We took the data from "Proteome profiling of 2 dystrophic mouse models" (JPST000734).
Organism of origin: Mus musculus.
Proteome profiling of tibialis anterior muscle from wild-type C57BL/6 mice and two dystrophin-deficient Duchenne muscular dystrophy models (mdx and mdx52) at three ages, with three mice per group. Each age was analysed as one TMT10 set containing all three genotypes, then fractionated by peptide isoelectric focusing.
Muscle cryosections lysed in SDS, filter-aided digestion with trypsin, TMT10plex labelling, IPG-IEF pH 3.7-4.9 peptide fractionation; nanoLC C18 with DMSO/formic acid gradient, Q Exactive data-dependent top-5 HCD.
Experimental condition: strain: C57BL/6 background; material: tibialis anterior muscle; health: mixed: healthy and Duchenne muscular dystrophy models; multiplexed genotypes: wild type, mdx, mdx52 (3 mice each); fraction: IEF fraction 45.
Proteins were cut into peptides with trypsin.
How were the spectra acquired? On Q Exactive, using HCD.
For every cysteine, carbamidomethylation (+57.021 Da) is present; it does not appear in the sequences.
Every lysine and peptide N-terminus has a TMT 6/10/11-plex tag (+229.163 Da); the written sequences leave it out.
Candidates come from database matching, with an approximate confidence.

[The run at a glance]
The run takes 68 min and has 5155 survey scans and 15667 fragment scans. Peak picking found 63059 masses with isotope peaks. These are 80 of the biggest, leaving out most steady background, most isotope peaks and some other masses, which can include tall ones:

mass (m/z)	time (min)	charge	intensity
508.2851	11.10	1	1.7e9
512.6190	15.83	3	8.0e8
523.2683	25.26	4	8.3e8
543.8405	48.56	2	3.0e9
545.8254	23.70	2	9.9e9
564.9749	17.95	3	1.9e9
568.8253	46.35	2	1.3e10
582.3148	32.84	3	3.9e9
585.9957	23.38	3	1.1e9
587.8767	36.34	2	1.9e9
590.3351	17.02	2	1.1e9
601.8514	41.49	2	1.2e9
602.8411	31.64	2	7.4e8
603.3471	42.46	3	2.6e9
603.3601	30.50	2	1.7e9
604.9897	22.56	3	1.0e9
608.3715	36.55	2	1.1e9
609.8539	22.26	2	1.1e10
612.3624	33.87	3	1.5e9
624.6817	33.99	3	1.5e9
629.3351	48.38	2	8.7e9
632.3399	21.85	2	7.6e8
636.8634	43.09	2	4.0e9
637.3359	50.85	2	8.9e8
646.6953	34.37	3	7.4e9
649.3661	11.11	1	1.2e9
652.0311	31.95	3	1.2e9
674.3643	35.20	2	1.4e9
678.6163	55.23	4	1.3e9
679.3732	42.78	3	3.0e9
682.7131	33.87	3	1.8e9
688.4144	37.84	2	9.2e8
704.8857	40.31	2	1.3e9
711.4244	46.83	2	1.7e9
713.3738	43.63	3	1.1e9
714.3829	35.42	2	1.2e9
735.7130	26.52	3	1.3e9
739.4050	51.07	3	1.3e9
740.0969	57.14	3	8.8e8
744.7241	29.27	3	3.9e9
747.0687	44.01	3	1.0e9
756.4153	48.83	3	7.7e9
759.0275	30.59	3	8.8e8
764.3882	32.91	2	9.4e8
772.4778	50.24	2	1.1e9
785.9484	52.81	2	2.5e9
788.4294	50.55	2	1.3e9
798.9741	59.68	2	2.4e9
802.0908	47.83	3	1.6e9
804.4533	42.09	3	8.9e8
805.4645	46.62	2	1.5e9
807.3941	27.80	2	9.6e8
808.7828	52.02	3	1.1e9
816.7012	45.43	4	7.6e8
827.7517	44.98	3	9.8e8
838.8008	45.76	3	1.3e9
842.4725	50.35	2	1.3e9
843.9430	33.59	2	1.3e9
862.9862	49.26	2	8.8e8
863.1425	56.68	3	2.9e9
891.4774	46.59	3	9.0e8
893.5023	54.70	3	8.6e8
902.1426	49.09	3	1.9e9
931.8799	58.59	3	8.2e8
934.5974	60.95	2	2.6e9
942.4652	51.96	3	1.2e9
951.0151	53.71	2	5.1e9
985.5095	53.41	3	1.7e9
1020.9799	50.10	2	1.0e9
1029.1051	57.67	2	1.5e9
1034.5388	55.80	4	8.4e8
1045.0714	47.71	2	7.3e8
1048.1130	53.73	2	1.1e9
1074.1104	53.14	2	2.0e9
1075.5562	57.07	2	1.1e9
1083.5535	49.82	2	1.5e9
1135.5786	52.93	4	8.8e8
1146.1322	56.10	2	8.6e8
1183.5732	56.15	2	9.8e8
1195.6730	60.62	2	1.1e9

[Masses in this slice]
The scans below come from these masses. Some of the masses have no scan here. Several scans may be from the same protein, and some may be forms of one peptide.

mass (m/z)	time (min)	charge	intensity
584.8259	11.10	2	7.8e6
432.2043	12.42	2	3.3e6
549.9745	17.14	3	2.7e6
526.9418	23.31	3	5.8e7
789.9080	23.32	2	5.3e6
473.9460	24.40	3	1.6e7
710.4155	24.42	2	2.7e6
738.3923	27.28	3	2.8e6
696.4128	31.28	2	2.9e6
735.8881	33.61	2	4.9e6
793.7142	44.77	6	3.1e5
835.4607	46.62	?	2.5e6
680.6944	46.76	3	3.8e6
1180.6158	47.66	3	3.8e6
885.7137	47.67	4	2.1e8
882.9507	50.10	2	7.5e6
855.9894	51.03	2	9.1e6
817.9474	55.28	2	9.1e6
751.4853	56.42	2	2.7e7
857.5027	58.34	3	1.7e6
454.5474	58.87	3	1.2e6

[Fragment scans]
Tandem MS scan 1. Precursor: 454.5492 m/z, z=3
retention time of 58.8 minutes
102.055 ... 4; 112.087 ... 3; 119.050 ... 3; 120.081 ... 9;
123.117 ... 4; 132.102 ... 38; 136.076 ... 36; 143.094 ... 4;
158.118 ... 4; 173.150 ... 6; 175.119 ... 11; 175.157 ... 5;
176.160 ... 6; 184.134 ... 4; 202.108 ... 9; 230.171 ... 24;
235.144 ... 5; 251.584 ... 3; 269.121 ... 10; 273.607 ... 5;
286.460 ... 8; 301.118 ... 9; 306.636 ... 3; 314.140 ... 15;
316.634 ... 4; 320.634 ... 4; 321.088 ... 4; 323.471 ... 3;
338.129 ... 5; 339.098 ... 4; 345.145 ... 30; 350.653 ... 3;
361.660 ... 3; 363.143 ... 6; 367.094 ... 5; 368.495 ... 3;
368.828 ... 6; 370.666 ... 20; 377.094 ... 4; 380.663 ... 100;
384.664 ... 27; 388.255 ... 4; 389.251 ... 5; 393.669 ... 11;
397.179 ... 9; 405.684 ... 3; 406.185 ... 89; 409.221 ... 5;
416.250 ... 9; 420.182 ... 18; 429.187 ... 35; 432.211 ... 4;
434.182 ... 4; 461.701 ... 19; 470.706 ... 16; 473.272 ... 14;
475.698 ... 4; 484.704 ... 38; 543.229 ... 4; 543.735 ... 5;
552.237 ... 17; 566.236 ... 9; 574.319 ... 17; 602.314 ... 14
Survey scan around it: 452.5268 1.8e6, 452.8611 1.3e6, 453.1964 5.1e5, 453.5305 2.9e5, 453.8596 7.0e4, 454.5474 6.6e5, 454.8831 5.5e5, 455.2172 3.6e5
Peptide: none found

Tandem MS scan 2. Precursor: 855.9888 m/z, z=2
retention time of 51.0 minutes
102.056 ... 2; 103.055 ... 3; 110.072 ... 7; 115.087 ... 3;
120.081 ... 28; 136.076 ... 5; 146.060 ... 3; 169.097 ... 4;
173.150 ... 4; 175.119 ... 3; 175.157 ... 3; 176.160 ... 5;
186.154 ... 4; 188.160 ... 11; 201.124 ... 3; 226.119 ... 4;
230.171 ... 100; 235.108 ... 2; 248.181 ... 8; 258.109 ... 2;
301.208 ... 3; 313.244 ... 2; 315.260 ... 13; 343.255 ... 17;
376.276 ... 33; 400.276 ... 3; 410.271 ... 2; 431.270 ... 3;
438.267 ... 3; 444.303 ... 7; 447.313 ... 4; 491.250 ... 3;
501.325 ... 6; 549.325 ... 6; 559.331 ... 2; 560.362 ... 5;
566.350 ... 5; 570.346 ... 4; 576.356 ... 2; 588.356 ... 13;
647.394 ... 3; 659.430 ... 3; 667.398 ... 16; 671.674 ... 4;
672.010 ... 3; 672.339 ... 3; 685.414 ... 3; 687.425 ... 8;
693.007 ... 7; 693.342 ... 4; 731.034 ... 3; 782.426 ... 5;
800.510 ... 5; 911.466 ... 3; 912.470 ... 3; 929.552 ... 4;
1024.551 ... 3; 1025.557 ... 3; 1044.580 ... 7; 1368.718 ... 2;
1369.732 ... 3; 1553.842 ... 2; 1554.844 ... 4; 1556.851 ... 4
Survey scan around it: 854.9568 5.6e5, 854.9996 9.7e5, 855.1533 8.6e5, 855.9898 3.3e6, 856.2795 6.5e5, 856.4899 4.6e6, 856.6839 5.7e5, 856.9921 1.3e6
Peptide: LTGSVLEDTW[Trp->Kynurenin]K
Confidence: strong
Peak assignments:
| m/z | ion |
|---|---|
| 376.28 | y1 |
| 566.35 | y2 |
| 667.40 | y3 |
| 782.43 | y4 |
| 911.47 | y5 |
| 1024.55 | y6 |
| 1368.72 | y10 |
| 343.26 | b1 |
| 444.30 | b2 |
| 501.33 | b3 |
| 588.36 | b4 |
| 687.43 | b5 |
| 800.51 | b6 |
| 929.55 | b7 |
| 1044.58 | b8 |
| 549.33 | y2-NH3 |
| 570.35 | b4-H2O |
| 315.26 | a1 |
| 560.36 | a4 |
| 659.43 | a5 |
| 102.06 | imm(E) |
| 230.17 | whole tag |
| 912.47 | y5 M+1 |
| 1025.56 | y6 M+1 |
| 1369.73 | y10 M+1 |

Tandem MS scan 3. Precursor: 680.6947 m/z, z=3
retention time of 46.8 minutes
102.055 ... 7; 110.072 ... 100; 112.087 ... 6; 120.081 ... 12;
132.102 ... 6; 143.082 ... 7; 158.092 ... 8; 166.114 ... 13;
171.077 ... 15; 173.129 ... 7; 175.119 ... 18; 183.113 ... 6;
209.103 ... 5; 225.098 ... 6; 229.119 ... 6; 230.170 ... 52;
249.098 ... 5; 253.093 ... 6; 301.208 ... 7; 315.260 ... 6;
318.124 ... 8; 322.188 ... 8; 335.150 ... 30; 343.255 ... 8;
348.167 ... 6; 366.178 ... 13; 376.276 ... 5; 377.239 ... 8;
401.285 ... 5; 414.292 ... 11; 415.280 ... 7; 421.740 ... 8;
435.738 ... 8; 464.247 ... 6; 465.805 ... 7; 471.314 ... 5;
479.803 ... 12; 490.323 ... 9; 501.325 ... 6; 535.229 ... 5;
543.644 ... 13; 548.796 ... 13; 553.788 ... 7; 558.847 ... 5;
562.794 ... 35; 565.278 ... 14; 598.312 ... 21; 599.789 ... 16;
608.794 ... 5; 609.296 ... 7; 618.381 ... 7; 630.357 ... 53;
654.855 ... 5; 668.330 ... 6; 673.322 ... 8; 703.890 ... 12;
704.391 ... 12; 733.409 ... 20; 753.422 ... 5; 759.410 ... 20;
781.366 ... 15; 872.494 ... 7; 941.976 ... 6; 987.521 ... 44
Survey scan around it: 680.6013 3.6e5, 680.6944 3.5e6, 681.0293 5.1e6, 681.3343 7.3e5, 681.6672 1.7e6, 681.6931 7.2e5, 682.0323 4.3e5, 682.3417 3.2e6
Peptide: IKEEWDFVAECR
Confidence: very strong
Peak assignments:
| m/z | ion |
|---|---|
| 175.12 | y1 |
| 335.15 | y2 |
| 535.23 | y4 |
| 781.37 | y6 |
| 343.26 | b1 |
| 415.28 | b3^2 |
| 479.80 | b4^2 |
| 630.36 | b6^2 |
| 703.89 | b7^2 |
| 753.42 | b8^2 |
| 158.09 | y1-NH3 |
| 318.12 | y2-NH3 |
| 315.26 | a1 |
| 102.06 | imm(E) |
| 112.09 | imm(R-NH3) |
| 120.08 | imm(F) |
| 230.17 | whole tag |
| 704.39 | b7^2 M+1 |

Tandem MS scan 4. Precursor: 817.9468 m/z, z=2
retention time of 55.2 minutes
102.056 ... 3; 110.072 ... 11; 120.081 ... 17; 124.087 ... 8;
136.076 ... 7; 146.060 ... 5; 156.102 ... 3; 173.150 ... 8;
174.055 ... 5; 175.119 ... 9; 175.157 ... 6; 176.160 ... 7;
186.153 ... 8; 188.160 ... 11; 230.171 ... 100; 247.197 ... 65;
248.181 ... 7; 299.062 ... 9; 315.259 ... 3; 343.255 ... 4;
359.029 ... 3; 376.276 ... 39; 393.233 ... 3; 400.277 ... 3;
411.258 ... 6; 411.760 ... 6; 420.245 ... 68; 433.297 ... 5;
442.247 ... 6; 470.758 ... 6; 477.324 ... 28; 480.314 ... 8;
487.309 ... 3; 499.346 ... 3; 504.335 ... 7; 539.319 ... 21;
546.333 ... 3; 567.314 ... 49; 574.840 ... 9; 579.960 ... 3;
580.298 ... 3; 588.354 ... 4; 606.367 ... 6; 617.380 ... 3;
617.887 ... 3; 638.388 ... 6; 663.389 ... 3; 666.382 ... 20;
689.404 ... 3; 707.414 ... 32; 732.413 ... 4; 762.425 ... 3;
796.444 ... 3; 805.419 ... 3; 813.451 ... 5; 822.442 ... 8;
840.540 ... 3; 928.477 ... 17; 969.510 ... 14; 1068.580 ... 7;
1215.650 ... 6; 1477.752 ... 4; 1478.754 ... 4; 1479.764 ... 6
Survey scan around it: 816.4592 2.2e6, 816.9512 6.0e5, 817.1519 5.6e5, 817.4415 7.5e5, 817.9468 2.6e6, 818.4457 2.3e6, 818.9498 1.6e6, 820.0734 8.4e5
Peptide: W[Trp->Kynurenin]FVFDTETK
Confidence: strong
Peak assignments:
| m/z | ion |
|---|---|
| 376.28 | y1 |
| 477.32 | y2 |
| 606.37 | y3 |
| 707.41 | y4 |
| 822.44 | y5 |
| 969.51 | y6 |
| 1068.58 | y7 |
| 1215.65 | y8 |
| 420.25 | b1 |
| 567.31 | b2 |
| 666.38 | b3 |
| 813.45 | b4 |
| 928.48 | b5 |
| 588.35 | y3-H2O |
| 689.40 | y4-H2O |
| 805.42 | y5-NH3 |
| 539.32 | a2 |
| 638.39 | a3 |
| 102.06 | imm(E) |
| 120.08 | imm(F) |
| 230.17 | whole tag |

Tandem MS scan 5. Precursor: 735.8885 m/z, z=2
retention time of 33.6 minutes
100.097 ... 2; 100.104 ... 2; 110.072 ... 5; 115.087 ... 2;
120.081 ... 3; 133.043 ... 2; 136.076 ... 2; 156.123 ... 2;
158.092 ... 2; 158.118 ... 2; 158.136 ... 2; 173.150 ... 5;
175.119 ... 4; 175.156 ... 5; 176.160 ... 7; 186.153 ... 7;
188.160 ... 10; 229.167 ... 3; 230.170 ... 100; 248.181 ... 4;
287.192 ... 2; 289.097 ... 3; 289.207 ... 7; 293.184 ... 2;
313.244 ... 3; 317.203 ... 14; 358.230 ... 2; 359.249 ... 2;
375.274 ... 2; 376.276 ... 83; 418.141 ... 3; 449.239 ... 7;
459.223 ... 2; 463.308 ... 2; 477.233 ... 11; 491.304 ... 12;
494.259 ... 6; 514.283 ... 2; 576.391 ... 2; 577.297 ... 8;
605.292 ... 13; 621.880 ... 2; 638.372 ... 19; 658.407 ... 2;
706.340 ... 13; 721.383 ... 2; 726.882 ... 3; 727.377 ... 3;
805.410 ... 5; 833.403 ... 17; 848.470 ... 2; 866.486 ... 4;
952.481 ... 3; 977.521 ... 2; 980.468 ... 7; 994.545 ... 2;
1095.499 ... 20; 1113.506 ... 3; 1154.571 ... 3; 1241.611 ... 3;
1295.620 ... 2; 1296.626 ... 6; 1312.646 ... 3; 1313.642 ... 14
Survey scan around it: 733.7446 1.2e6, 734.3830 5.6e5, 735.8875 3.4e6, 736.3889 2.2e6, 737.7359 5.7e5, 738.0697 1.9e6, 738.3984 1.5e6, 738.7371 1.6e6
Peptide: SCQEVFDK
Confidence: very strong
Peak assignments:
| m/z | ion |
|---|---|
| 376.28 | y1 |
| 491.30 | y2 |
| 638.37 | y3 |
| 866.49 | y5 |
| 994.55 | y6 |
| 1154.57 | y7 |
| 317.20 | b1 |
| 477.23 | b2 |
| 605.29 | b3 |
| 833.40 | b5 |
| 980.47 | b6 |
| 1095.50 | b7 |
| 359.25 | y1-NH3 |
| 848.47 | y5-H2O |
| 977.52 | y6-NH3 |
| 459.22 | b2-H2O |
| 289.21 | a1 |
| 449.24 | a2 |
| 577.30 | a3 |
| 805.41 | a5 |
| 952.48 | a6 |
| 726.88 | parent-H2O^2 |
| 727.38 | parent-NH3^2 |
| 289.10 | internal CQ |
| 418.14 | internal CQE |
| 120.08 | imm(F) |
| 133.04 | imm(C(cam)) |
| 230.17 | whole tag |

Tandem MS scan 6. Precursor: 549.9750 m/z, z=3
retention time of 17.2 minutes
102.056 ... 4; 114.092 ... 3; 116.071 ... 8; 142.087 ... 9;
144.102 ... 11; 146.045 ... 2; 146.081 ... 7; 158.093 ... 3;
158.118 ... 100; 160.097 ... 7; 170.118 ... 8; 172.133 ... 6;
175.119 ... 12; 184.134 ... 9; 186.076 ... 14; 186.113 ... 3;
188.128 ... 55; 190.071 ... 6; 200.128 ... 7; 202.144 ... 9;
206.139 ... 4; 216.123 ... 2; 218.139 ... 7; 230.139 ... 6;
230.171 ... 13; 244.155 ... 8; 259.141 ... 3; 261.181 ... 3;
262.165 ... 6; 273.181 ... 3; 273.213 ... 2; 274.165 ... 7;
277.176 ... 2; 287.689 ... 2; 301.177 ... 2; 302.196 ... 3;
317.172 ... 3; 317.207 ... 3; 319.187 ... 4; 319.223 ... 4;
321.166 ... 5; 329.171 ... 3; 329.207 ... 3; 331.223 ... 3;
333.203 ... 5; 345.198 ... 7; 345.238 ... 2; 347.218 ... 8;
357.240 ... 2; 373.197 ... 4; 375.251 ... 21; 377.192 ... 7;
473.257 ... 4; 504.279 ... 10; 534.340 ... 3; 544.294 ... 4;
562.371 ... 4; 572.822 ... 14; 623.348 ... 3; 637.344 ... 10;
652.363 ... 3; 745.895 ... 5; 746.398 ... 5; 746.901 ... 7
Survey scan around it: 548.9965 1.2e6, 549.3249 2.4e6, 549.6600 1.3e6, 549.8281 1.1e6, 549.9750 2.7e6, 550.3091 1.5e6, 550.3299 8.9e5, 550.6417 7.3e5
Peptide: DQAAKGDEVTR
Confidence: strong
Peak assignments:
| m/z | ion |
|---|---|
| 175.12 | y1 |
| 504.28 | y4 |
| 652.36 | y10^2 |
| 345.20 | b1 |
| 473.26 | b2 |
| 544.29 | b3 |
| 572.82 | b7^2 |
| 637.34 | b8^2 |
| 158.09 | y1-NH3 |
| 259.14 | y2-NH3 |
| 102.06 | imm(E) |
| 230.17 | whole tag |

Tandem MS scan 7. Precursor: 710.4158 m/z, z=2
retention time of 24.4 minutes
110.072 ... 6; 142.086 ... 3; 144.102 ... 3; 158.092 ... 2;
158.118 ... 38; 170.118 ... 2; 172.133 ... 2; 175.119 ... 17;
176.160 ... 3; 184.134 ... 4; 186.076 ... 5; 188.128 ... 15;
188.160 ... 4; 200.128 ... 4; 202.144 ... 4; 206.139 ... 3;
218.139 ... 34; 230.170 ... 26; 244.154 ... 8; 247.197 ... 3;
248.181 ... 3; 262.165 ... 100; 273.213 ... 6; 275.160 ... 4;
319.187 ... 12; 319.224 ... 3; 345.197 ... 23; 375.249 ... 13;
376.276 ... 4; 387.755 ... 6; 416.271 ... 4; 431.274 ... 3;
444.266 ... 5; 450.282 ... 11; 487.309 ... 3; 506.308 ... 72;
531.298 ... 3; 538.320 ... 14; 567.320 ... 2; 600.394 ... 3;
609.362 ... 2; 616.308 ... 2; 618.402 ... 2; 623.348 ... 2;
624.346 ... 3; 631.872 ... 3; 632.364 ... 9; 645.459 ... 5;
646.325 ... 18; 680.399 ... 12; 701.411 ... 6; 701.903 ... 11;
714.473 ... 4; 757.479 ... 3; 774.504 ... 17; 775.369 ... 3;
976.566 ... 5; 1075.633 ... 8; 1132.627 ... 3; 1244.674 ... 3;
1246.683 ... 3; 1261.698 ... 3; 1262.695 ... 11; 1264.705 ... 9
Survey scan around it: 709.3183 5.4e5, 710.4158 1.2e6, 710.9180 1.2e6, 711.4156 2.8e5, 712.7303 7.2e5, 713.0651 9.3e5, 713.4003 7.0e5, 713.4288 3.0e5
Peptide: DVSDEKLR
Confidence: very strong
Peak assignments:
| m/z | ion |
|---|---|
| 175.12 | y1 |
| 645.46 | y3 |
| 774.50 | y4 |
| 387.76 | y4^2 |
| 976.57 | y6 |
| 1075.63 | y7 |
| 538.32 | y7^2 |
| 345.20 | b1 |
| 444.27 | b2 |
| 531.30 | b3 |
| 646.33 | b4 |
| 775.37 | b5 |
| 1132.63 | b6 |
| 158.09 | y1-NH3 |
| 757.48 | y4-NH3 |
| 416.27 | a2 |
| 701.41 | parent-H2O^2 |
| 701.90 | parent-NH3^2 |
| 600.39 | internal EKL |
| 230.17 | whole tag |

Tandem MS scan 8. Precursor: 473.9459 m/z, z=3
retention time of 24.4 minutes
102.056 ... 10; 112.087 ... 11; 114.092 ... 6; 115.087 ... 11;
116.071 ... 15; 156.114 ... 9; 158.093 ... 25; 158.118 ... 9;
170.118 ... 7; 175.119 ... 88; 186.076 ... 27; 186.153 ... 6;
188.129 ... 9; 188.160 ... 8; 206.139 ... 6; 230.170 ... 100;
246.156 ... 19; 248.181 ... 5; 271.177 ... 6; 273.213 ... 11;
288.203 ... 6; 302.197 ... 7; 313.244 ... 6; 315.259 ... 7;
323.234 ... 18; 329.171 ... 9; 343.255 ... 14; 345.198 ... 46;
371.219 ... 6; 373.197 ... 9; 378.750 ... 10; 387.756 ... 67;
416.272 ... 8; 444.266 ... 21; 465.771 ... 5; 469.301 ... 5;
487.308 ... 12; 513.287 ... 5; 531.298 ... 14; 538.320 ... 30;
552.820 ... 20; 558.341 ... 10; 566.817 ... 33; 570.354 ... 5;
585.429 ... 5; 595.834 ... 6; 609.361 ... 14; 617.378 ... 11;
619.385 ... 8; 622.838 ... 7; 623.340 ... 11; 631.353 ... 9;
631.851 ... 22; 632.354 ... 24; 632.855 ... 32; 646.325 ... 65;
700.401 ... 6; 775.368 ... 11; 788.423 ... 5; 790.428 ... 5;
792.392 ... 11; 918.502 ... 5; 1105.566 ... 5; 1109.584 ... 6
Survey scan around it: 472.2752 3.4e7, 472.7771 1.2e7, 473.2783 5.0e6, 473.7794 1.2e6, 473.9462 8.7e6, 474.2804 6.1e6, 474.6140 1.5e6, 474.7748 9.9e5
Same neutral mass as scan 7, at another charge and at about the same time. Shared peaks include that scan's b1, b2, b3, b4, b5, y1, y4^2 and y7^2.
Peptide: DVSDEKLR
Confidence: very strong
Peak assignments:
| m/z | ion |
|---|---|
| 175.12 | y1 |
| 288.20 | y2 |
| 323.23 | y3^2 |
| 387.76 | y4^2 |
| 538.32 | y7^2 |
| 345.20 | b1 |
| 444.27 | b2 |
| 531.30 | b3 |
| 646.33 | b4 |
| 775.37 | b5 |
| 566.82 | b6^2 |
| 158.09 | y1-NH3 |
| 271.18 | y2-NH3 |
| 378.75 | y4-H2O^2 |
| 513.29 | b3-H2O |
| 416.27 | a2 |
| 469.30 | internal EK-H2O |
| 487.31 | internal EK |
| 102.06 | imm(E) |
| 112.09 | imm(R-NH3) |
| 230.17 | whole tag |

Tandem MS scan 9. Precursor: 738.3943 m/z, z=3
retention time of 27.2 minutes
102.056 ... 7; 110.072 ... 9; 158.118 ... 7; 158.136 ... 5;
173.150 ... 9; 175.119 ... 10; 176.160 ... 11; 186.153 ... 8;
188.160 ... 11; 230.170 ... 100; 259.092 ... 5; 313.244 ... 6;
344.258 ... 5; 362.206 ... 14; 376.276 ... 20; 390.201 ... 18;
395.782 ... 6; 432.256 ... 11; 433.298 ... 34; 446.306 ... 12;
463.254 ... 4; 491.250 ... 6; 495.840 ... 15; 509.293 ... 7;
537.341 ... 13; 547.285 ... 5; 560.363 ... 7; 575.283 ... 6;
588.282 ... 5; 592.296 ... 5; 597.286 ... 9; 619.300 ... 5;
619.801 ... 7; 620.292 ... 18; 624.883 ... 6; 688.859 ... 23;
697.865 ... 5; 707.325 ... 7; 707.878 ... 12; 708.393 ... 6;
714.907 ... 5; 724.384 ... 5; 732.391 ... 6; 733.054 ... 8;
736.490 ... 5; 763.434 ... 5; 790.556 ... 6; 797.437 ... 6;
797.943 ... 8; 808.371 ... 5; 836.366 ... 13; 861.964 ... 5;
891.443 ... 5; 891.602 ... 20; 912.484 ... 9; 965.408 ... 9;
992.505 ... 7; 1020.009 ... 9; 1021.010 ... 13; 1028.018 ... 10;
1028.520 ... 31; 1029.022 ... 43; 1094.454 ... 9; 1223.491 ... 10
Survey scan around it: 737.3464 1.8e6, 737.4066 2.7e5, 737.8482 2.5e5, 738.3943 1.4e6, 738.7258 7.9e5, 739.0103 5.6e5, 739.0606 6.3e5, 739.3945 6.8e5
Peptide: CTESEEEEVTKGK
Confidence: very strong
Peak assignments:
| m/z | ion |
|---|---|
| 376.28 | y1 |
| 433.30 | y2 |
| 790.56 | y3 |
| 395.78 | y3^2 |
| 891.60 | y4 |
| 446.31 | y4^2 |
| 495.84 | y5^2 |
| 560.36 | y6^2 |
| 624.88 | y7^2 |
| 797.44 | y10^2 |
| 861.96 | y11^2 |
| 912.48 | y12^2 |
| 390.20 | b1 |
| 491.25 | b2 |
| 620.29 | b3 |
| 707.33 | b4 |
| 836.37 | b5 |
| 965.41 | b6 |
| 1094.45 | b7 |
| 1223.49 | b8 |
| 362.21 | a1 |
| 463.25 | a2 |
| 592.30 | a3 |
| 808.37 | a5 |
| 732.39 | parent-H2O^3 |
| 102.06 | imm(E) |
| 230.17 | whole tag |
| 797.94 | y10^2 M+1 |

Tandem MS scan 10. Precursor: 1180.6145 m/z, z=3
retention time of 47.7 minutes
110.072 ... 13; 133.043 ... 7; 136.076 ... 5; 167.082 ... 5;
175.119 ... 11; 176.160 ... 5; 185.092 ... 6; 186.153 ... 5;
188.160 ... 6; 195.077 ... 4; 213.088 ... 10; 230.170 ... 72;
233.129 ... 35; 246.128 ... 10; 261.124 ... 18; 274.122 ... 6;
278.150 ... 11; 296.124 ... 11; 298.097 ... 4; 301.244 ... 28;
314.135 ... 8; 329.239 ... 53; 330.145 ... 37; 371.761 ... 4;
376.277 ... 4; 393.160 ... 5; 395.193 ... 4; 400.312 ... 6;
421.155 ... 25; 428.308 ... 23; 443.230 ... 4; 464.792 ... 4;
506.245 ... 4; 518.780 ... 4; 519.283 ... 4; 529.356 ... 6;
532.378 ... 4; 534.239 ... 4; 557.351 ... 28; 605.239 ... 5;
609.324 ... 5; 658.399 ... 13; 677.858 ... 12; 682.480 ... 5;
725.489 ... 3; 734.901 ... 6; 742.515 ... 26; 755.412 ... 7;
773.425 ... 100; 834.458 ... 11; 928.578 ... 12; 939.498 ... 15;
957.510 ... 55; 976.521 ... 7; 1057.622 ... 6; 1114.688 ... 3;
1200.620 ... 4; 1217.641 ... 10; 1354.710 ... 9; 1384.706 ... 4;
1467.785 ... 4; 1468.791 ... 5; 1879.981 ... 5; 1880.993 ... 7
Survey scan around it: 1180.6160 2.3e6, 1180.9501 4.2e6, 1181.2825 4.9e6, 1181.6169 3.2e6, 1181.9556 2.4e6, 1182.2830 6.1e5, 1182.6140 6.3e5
Peptide: VVETDPSPYCIVAPDTVIHCEGEPIKR
Confidence: very strong
Peak assignments:
| m/z | ion |
|---|---|
| 175.12 | y1 |
| 532.38 | y2 |
| 742.52 | y4 |
| 371.76 | y4^2 |
| 928.58 | y6 |
| 464.79 | y6^2 |
| 1057.62 | y7 |
| 609.32 | y8^2 |
| 1354.71 | y9 |
| 677.86 | y9^2 |
| 1467.79 | y10 |
| 834.46 | y12^2 |
| 1879.98 | y14 |
| 329.24 | b1 |
| 428.31 | b2 |
| 557.35 | b3 |
| 658.40 | b4 |
| 773.43 | b5 |
| 957.51 | b7 |
| 725.49 | y4-NH3 |
| 1200.62 | y8-NH3 |
| 755.41 | b5-H2O |
| 939.50 | b7-H2O |
| 301.24 | a1 |
| 400.31 | a2 |
| 529.36 | a3 |
| 167.08 | internal PS-H2O |
| 185.09 | internal PS |
| 213.09 | internal DP |
| 233.13 | internal PY-CO |
| 246.13 | internal CI-CO |
| 261.12 | internal PY |
| 274.12 | internal CI |
| 296.12 | internal TDP-H2O |
| 298.10 | internal HC |
| 314.14 | internal TDP |
| 421.16 | internal PYC |
| 534.24 | internal PYCI |
| 605.24 | internal PSPYC |
| 110.07 | imm(H) |
| 133.04 | imm(C(cam)) |
| 136.08 | imm(Y) |
| 230.17 | whole tag |
| 1468.79 | y10 M+1 |
| 1880.99 | y14 M+1 |

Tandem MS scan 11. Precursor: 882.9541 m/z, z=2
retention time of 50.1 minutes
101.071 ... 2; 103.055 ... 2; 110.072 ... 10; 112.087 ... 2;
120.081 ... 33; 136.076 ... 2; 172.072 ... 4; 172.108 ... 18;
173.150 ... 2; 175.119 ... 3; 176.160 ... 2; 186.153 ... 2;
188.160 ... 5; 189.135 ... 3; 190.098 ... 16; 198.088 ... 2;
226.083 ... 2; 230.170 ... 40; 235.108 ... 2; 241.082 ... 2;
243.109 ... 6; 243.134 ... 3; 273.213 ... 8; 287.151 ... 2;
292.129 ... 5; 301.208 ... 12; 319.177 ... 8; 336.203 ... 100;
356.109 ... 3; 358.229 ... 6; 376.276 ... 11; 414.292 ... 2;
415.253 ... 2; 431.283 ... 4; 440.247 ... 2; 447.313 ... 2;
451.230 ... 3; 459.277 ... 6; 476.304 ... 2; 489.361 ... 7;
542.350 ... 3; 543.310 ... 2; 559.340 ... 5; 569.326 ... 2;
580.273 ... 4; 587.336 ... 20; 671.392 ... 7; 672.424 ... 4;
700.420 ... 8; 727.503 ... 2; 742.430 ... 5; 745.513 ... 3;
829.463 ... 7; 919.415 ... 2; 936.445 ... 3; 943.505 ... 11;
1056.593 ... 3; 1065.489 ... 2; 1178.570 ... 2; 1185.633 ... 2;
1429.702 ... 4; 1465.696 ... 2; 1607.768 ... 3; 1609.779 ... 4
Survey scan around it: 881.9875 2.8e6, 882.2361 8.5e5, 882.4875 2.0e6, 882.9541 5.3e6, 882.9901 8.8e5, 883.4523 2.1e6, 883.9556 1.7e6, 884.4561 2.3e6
Peptide: no confident match

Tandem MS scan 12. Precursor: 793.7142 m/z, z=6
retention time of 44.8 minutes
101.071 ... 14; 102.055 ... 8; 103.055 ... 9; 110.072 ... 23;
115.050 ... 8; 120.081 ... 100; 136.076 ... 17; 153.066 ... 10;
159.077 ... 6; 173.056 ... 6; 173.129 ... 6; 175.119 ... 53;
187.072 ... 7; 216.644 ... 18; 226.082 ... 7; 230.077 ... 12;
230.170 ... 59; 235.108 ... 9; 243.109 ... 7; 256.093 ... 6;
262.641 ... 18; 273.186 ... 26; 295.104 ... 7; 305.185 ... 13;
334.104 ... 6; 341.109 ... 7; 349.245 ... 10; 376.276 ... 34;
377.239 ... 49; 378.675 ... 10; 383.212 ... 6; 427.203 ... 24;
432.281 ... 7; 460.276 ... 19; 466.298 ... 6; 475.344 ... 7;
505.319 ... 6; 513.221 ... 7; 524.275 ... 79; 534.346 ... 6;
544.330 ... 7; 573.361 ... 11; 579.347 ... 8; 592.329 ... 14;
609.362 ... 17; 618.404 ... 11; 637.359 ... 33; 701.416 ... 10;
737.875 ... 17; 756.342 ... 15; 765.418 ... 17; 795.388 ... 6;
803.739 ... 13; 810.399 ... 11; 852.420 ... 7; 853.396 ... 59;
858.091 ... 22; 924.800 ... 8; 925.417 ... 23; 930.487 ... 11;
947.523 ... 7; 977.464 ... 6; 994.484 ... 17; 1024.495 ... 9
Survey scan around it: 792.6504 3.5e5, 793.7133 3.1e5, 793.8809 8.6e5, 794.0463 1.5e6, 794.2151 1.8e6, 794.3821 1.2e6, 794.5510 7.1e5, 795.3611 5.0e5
Peptide: FM[Oxidation]IQGGDFSNQNGTGGESIYGEKFEDENFHYKHDR
Confidence: strong
Peak assignments:
| m/z | ion |
|---|---|
| 175.12 | y1 |
| 427.20 | y3 |
| 947.52 | y5 |
| 737.88 | y9^2 |
| 795.39 | y10^2 |
| 803.74 | y15^3 |
| 858.09 | y16^3 |
| 924.80 | y18^3 |
| 377.24 | b1 |
| 524.28 | b2 |
| 637.36 | b3 |
| 765.42 | b4 |
| 994.48 | b7 |
| 460.28 | b2-CH4SO |
| 573.36 | b3-CH4SO |
| 701.42 | b4-CH4SO |
| 930.49 | b7-CH4SO |
| 977.46 | b7-NH3 |
| 349.25 | a1 |
| 609.36 | a3 |
| 115.05 | internal GG |
| 159.08 | internal GT |
| 173.06 | internal GD |
| 187.07 | internal GE |
| 230.08 | internal GGD |
| 235.11 | internal FS |
| 243.11 | internal NQ |
| 544.33 | internal GEK |
| 101.07 | imm(Q) |
| 102.06 | imm(E) |
| 110.07 | imm(H) |
| 120.08 | imm(F) |
| 136.08 | imm(Y) |
| 230.17 | whole tag |

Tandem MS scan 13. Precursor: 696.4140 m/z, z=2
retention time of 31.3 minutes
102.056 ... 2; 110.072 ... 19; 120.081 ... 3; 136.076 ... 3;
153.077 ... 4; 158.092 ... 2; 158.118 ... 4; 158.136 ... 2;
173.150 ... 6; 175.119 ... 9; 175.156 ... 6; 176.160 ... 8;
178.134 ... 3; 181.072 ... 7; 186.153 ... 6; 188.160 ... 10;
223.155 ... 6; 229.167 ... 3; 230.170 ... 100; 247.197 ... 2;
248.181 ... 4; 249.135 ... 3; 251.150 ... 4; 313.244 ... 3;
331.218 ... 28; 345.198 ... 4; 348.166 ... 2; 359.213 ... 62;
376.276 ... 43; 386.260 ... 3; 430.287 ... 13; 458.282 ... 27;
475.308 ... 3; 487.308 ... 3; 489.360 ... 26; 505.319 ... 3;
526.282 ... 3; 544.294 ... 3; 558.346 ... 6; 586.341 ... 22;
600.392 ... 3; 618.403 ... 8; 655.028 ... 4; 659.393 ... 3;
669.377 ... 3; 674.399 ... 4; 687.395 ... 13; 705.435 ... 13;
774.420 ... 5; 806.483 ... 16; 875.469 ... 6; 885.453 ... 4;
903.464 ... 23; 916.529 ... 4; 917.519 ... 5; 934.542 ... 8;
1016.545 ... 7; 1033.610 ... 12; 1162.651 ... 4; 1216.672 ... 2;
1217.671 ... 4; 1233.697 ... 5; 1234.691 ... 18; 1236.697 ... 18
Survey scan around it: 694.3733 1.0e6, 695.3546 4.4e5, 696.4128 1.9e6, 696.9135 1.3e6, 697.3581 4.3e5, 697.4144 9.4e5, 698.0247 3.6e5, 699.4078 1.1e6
Peptide: EVQTSELK
Confidence: very strong
Peak assignments:
| m/z | ion |
|---|---|
| 376.28 | y1 |
| 489.36 | y2 |
| 618.40 | y3 |
| 705.44 | y4 |
| 806.48 | y5 |
| 934.54 | y6 |
| 1033.61 | y7 |
| 359.21 | b1 |
| 458.28 | b2 |
| 586.34 | b3 |
| 687.40 | b4 |
| 774.42 | b5 |
| 903.46 | b6 |
| 1016.55 | b7 |
| 600.39 | y3-H2O |
| 916.53 | y6-H2O |
| 917.52 | y6-NH3 |
| 669.38 | b4-H2O |
| 885.45 | b6-H2O |
| 331.22 | a1 |
| 430.29 | a2 |
| 558.35 | a3 |
| 659.39 | a4 |
| 875.47 | a6 |
| 102.06 | imm(E) |
| 230.17 | whole tag |

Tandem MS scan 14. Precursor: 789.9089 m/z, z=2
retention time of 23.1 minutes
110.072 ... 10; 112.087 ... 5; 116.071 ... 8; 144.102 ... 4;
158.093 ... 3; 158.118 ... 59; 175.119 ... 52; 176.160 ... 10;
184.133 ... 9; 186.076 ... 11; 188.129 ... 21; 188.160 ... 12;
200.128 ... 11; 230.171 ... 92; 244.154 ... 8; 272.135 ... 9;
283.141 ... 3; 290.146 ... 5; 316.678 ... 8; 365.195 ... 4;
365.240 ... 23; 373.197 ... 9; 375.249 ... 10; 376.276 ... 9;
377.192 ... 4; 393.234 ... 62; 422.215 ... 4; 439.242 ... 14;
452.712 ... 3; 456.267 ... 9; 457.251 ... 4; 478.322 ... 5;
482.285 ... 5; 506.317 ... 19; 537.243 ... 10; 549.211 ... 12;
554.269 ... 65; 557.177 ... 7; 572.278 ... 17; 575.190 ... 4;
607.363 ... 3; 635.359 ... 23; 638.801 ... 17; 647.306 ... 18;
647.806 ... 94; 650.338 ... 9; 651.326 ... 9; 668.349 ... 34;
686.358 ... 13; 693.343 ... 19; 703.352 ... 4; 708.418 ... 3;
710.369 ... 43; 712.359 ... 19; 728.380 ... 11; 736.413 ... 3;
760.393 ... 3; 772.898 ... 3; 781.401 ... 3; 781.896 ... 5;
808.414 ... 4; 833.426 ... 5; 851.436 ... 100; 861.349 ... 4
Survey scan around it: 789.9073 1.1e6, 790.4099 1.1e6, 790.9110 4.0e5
Peptide: YIETDPANRDR
Confidence: very strong
Peak assignments:
| m/z | ion |
|---|---|
| 175.12 | y1 |
| 290.15 | y2 |
| 728.38 | y6 |
| 393.23 | b1 |
| 506.32 | b2 |
| 635.36 | b3 |
| 736.41 | b4 |
| 851.44 | b5 |
| 158.09 | y1-NH3 |
| 272.14 | y2-H2O |
| 710.37 | y6-H2O |
| 833.43 | b5-H2O |
| 365.24 | a1 |
| 478.32 | a2 |
| 607.36 | a3 |
| 708.42 | a4 |
| 781.40 | parent-NH3^2 |
| 283.14 | internal PAN |
| 439.24 | internal PANR |
| 554.27 | internal PANRD |
| 112.09 | imm(R-NH3) |
| 230.17 | whole tag |
| 781.90 | parent-NH3^2 M+1 |

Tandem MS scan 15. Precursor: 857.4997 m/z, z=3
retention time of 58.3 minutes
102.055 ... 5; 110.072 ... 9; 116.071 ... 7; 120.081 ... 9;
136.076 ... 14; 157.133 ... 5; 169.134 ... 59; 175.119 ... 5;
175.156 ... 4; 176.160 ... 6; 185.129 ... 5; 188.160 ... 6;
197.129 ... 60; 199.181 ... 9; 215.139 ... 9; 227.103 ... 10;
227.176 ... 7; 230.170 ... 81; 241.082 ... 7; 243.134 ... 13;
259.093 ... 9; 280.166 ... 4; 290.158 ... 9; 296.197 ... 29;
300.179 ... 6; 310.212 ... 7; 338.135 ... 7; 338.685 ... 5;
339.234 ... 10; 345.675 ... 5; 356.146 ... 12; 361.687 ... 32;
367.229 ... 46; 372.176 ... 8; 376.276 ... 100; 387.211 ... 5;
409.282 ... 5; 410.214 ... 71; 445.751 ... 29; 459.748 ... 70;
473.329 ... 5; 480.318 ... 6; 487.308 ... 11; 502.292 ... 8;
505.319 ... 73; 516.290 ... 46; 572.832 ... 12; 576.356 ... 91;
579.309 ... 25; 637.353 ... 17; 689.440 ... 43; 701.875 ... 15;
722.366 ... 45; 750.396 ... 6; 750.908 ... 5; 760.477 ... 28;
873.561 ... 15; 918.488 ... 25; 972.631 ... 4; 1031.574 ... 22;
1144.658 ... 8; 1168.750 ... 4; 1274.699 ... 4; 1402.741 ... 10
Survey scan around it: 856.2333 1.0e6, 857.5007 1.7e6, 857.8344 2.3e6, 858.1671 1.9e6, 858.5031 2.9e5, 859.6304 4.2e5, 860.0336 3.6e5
Peptide: HPDE[Methyl]PVLLEEPVVLALAEK
Confidence: strong
Peak assignments:
| m/z | ion |
|---|---|
| 376.28 | y1 |
| 505.32 | y2 |
| 576.36 | y3 |
| 689.44 | y4 |
| 760.48 | y5 |
| 873.56 | y6 |
| 972.63 | y7 |
| 1168.75 | y9 |
| 367.23 | b1 |
| 579.31 | b3 |
| 290.16 | b3^2 |
| 722.37 | b4 |
| 361.69 | b4^2 |
| 410.21 | b5^2 |
| 918.49 | b6 |
| 459.75 | b6^2 |
| 1031.57 | b7 |
| 516.29 | b7^2 |
| 1144.66 | b8 |
| 572.83 | b8^2 |
| 637.35 | b9^2 |
| 1402.74 | b10 |
| 701.88 | b10^2 |
| 750.40 | b11^2 |
| 487.31 | y2-H2O |
| 280.17 | y3-NH3^2 |
| 339.23 | a1 |
| 157.13 | internal LA-CO |
| 169.13 | internal PV-CO |
| 185.13 | internal LA |
| 197.13 | internal PV |
| 199.18 | internal LL-CO |
| 215.14 | internal LE-CO |
| 227.10 | internal EP |
| 227.18 | internal LL |
| 241.08 | internal DE[Methyl]-H2O |
| 243.13 | internal LE |
| 259.09 | internal DE[Methyl] |
| 296.20 | internal PVV |
| 310.21 | internal PVL |
| 338.14 | internal PDE[Methyl]-H2O |
| 356.15 | internal PDE[Methyl] |
| 372.18 | internal LEE |
| 409.28 | internal PVVL |
| 480.32 | internal PVVLA |
| 102.06 | imm(E) |
| 110.07 | imm(H) |
| 230.17 | whole tag |

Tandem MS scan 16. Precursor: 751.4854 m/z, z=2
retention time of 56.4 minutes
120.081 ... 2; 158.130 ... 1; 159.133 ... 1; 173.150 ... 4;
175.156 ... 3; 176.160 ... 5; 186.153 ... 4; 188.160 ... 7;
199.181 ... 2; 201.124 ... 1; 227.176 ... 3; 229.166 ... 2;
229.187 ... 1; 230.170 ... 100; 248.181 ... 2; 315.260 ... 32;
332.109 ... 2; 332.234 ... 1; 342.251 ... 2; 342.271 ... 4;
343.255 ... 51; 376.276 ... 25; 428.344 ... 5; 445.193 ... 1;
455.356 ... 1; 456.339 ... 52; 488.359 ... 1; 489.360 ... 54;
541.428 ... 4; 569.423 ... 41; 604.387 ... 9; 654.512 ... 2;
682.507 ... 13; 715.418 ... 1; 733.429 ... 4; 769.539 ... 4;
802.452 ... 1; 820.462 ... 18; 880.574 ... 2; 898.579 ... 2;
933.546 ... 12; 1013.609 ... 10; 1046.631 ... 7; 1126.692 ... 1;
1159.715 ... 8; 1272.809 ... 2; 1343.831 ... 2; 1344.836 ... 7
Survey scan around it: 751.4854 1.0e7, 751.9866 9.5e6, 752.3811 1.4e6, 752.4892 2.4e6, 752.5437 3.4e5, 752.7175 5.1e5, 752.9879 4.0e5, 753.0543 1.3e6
Peptide: ILLISEDLK
Confidence: very strong
Peak assignments:
| m/z | ion |
|---|---|
| 376.28 | y1 |
| 489.36 | y2 |
| 604.39 | y3 |
| 733.43 | y4 |
| 820.46 | y5 |
| 933.55 | y6 |
| 1046.63 | y7 |
| 1159.72 | y8 |
| 343.26 | b1 |
| 456.34 | b2 |
| 569.42 | b3 |
| 682.51 | b4 |
| 769.54 | b5 |
| 898.58 | b6 |
| 1013.61 | b7 |
| 1126.69 | b8 |
| 715.42 | y4-H2O |
| 802.45 | y5-H2O |
| 880.57 | b6-H2O |
| 315.26 | a1 |
| 428.34 | a2 |
| 541.43 | a3 |
| 654.51 | a4 |
| 199.18 | internal LL-CO |
| 201.12 | internal IS |
| 227.18 | internal LL |
| 332.11 | internal SED |
| 445.19 | internal ISED |
| 230.17 | whole tag |

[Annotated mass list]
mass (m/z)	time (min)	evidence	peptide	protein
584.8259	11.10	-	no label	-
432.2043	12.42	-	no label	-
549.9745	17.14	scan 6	DQAAKGDEVTR	Paip1
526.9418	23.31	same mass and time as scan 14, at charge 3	YIETDPANRDR	Gsn
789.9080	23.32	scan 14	YIETDPANRDR	Gsn
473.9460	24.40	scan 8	DVSDEKLR	Cs
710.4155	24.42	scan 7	DVSDEKLR	Cs
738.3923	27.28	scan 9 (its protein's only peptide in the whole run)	CTESEEEEVTKGK	Usp14 (rests on one peptide)
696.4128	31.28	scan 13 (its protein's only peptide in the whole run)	EVQTSELK	Epb41l2 (rests on one peptide)
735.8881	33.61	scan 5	SCQEVFDK	B4gat1
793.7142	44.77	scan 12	FM[Oxidation]IQGGDFSNQNGTGGESIYGEKFEDENFHYKHDR	Ppid
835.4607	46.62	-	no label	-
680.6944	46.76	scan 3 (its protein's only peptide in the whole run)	IKEEWDFVAECR	Lrrc2 (rests on one peptide)
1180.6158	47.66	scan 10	VVETDPSPYCIVAPDTVIHCEGEPIKR	Vcp
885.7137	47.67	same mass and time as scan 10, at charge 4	VVETDPSPYCIVAPDTVIHCEGEPIKR	Vcp
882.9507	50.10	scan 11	no label	-
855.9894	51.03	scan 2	LTGSVLEDTW[Trp->Kynurenin]K	Paip1
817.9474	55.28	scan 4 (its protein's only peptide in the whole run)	W[Trp->Kynurenin]FVFDTETK	Eml1 (rests on one peptide)
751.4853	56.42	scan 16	ILLISEDLK	Ppid
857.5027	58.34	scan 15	HPDE[Methyl]PVLLEEPVVLALAEK	Akr1a1
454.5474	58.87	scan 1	no label	-

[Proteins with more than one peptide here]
- Scans 2 and 6: 2 peptides of Polyadenylate-binding protein-interacting protein 1 (Paip1, Q8VE62). These scans cover residues 175-185 and 246-256 of its 400 residues.
- Scans 12 and 16: 2 peptides of Peptidyl-prolyl cis-trans isomerase D (Ppid, Q9CR16). These scans cover residues 80-114 and 219-227 of its 370 residues.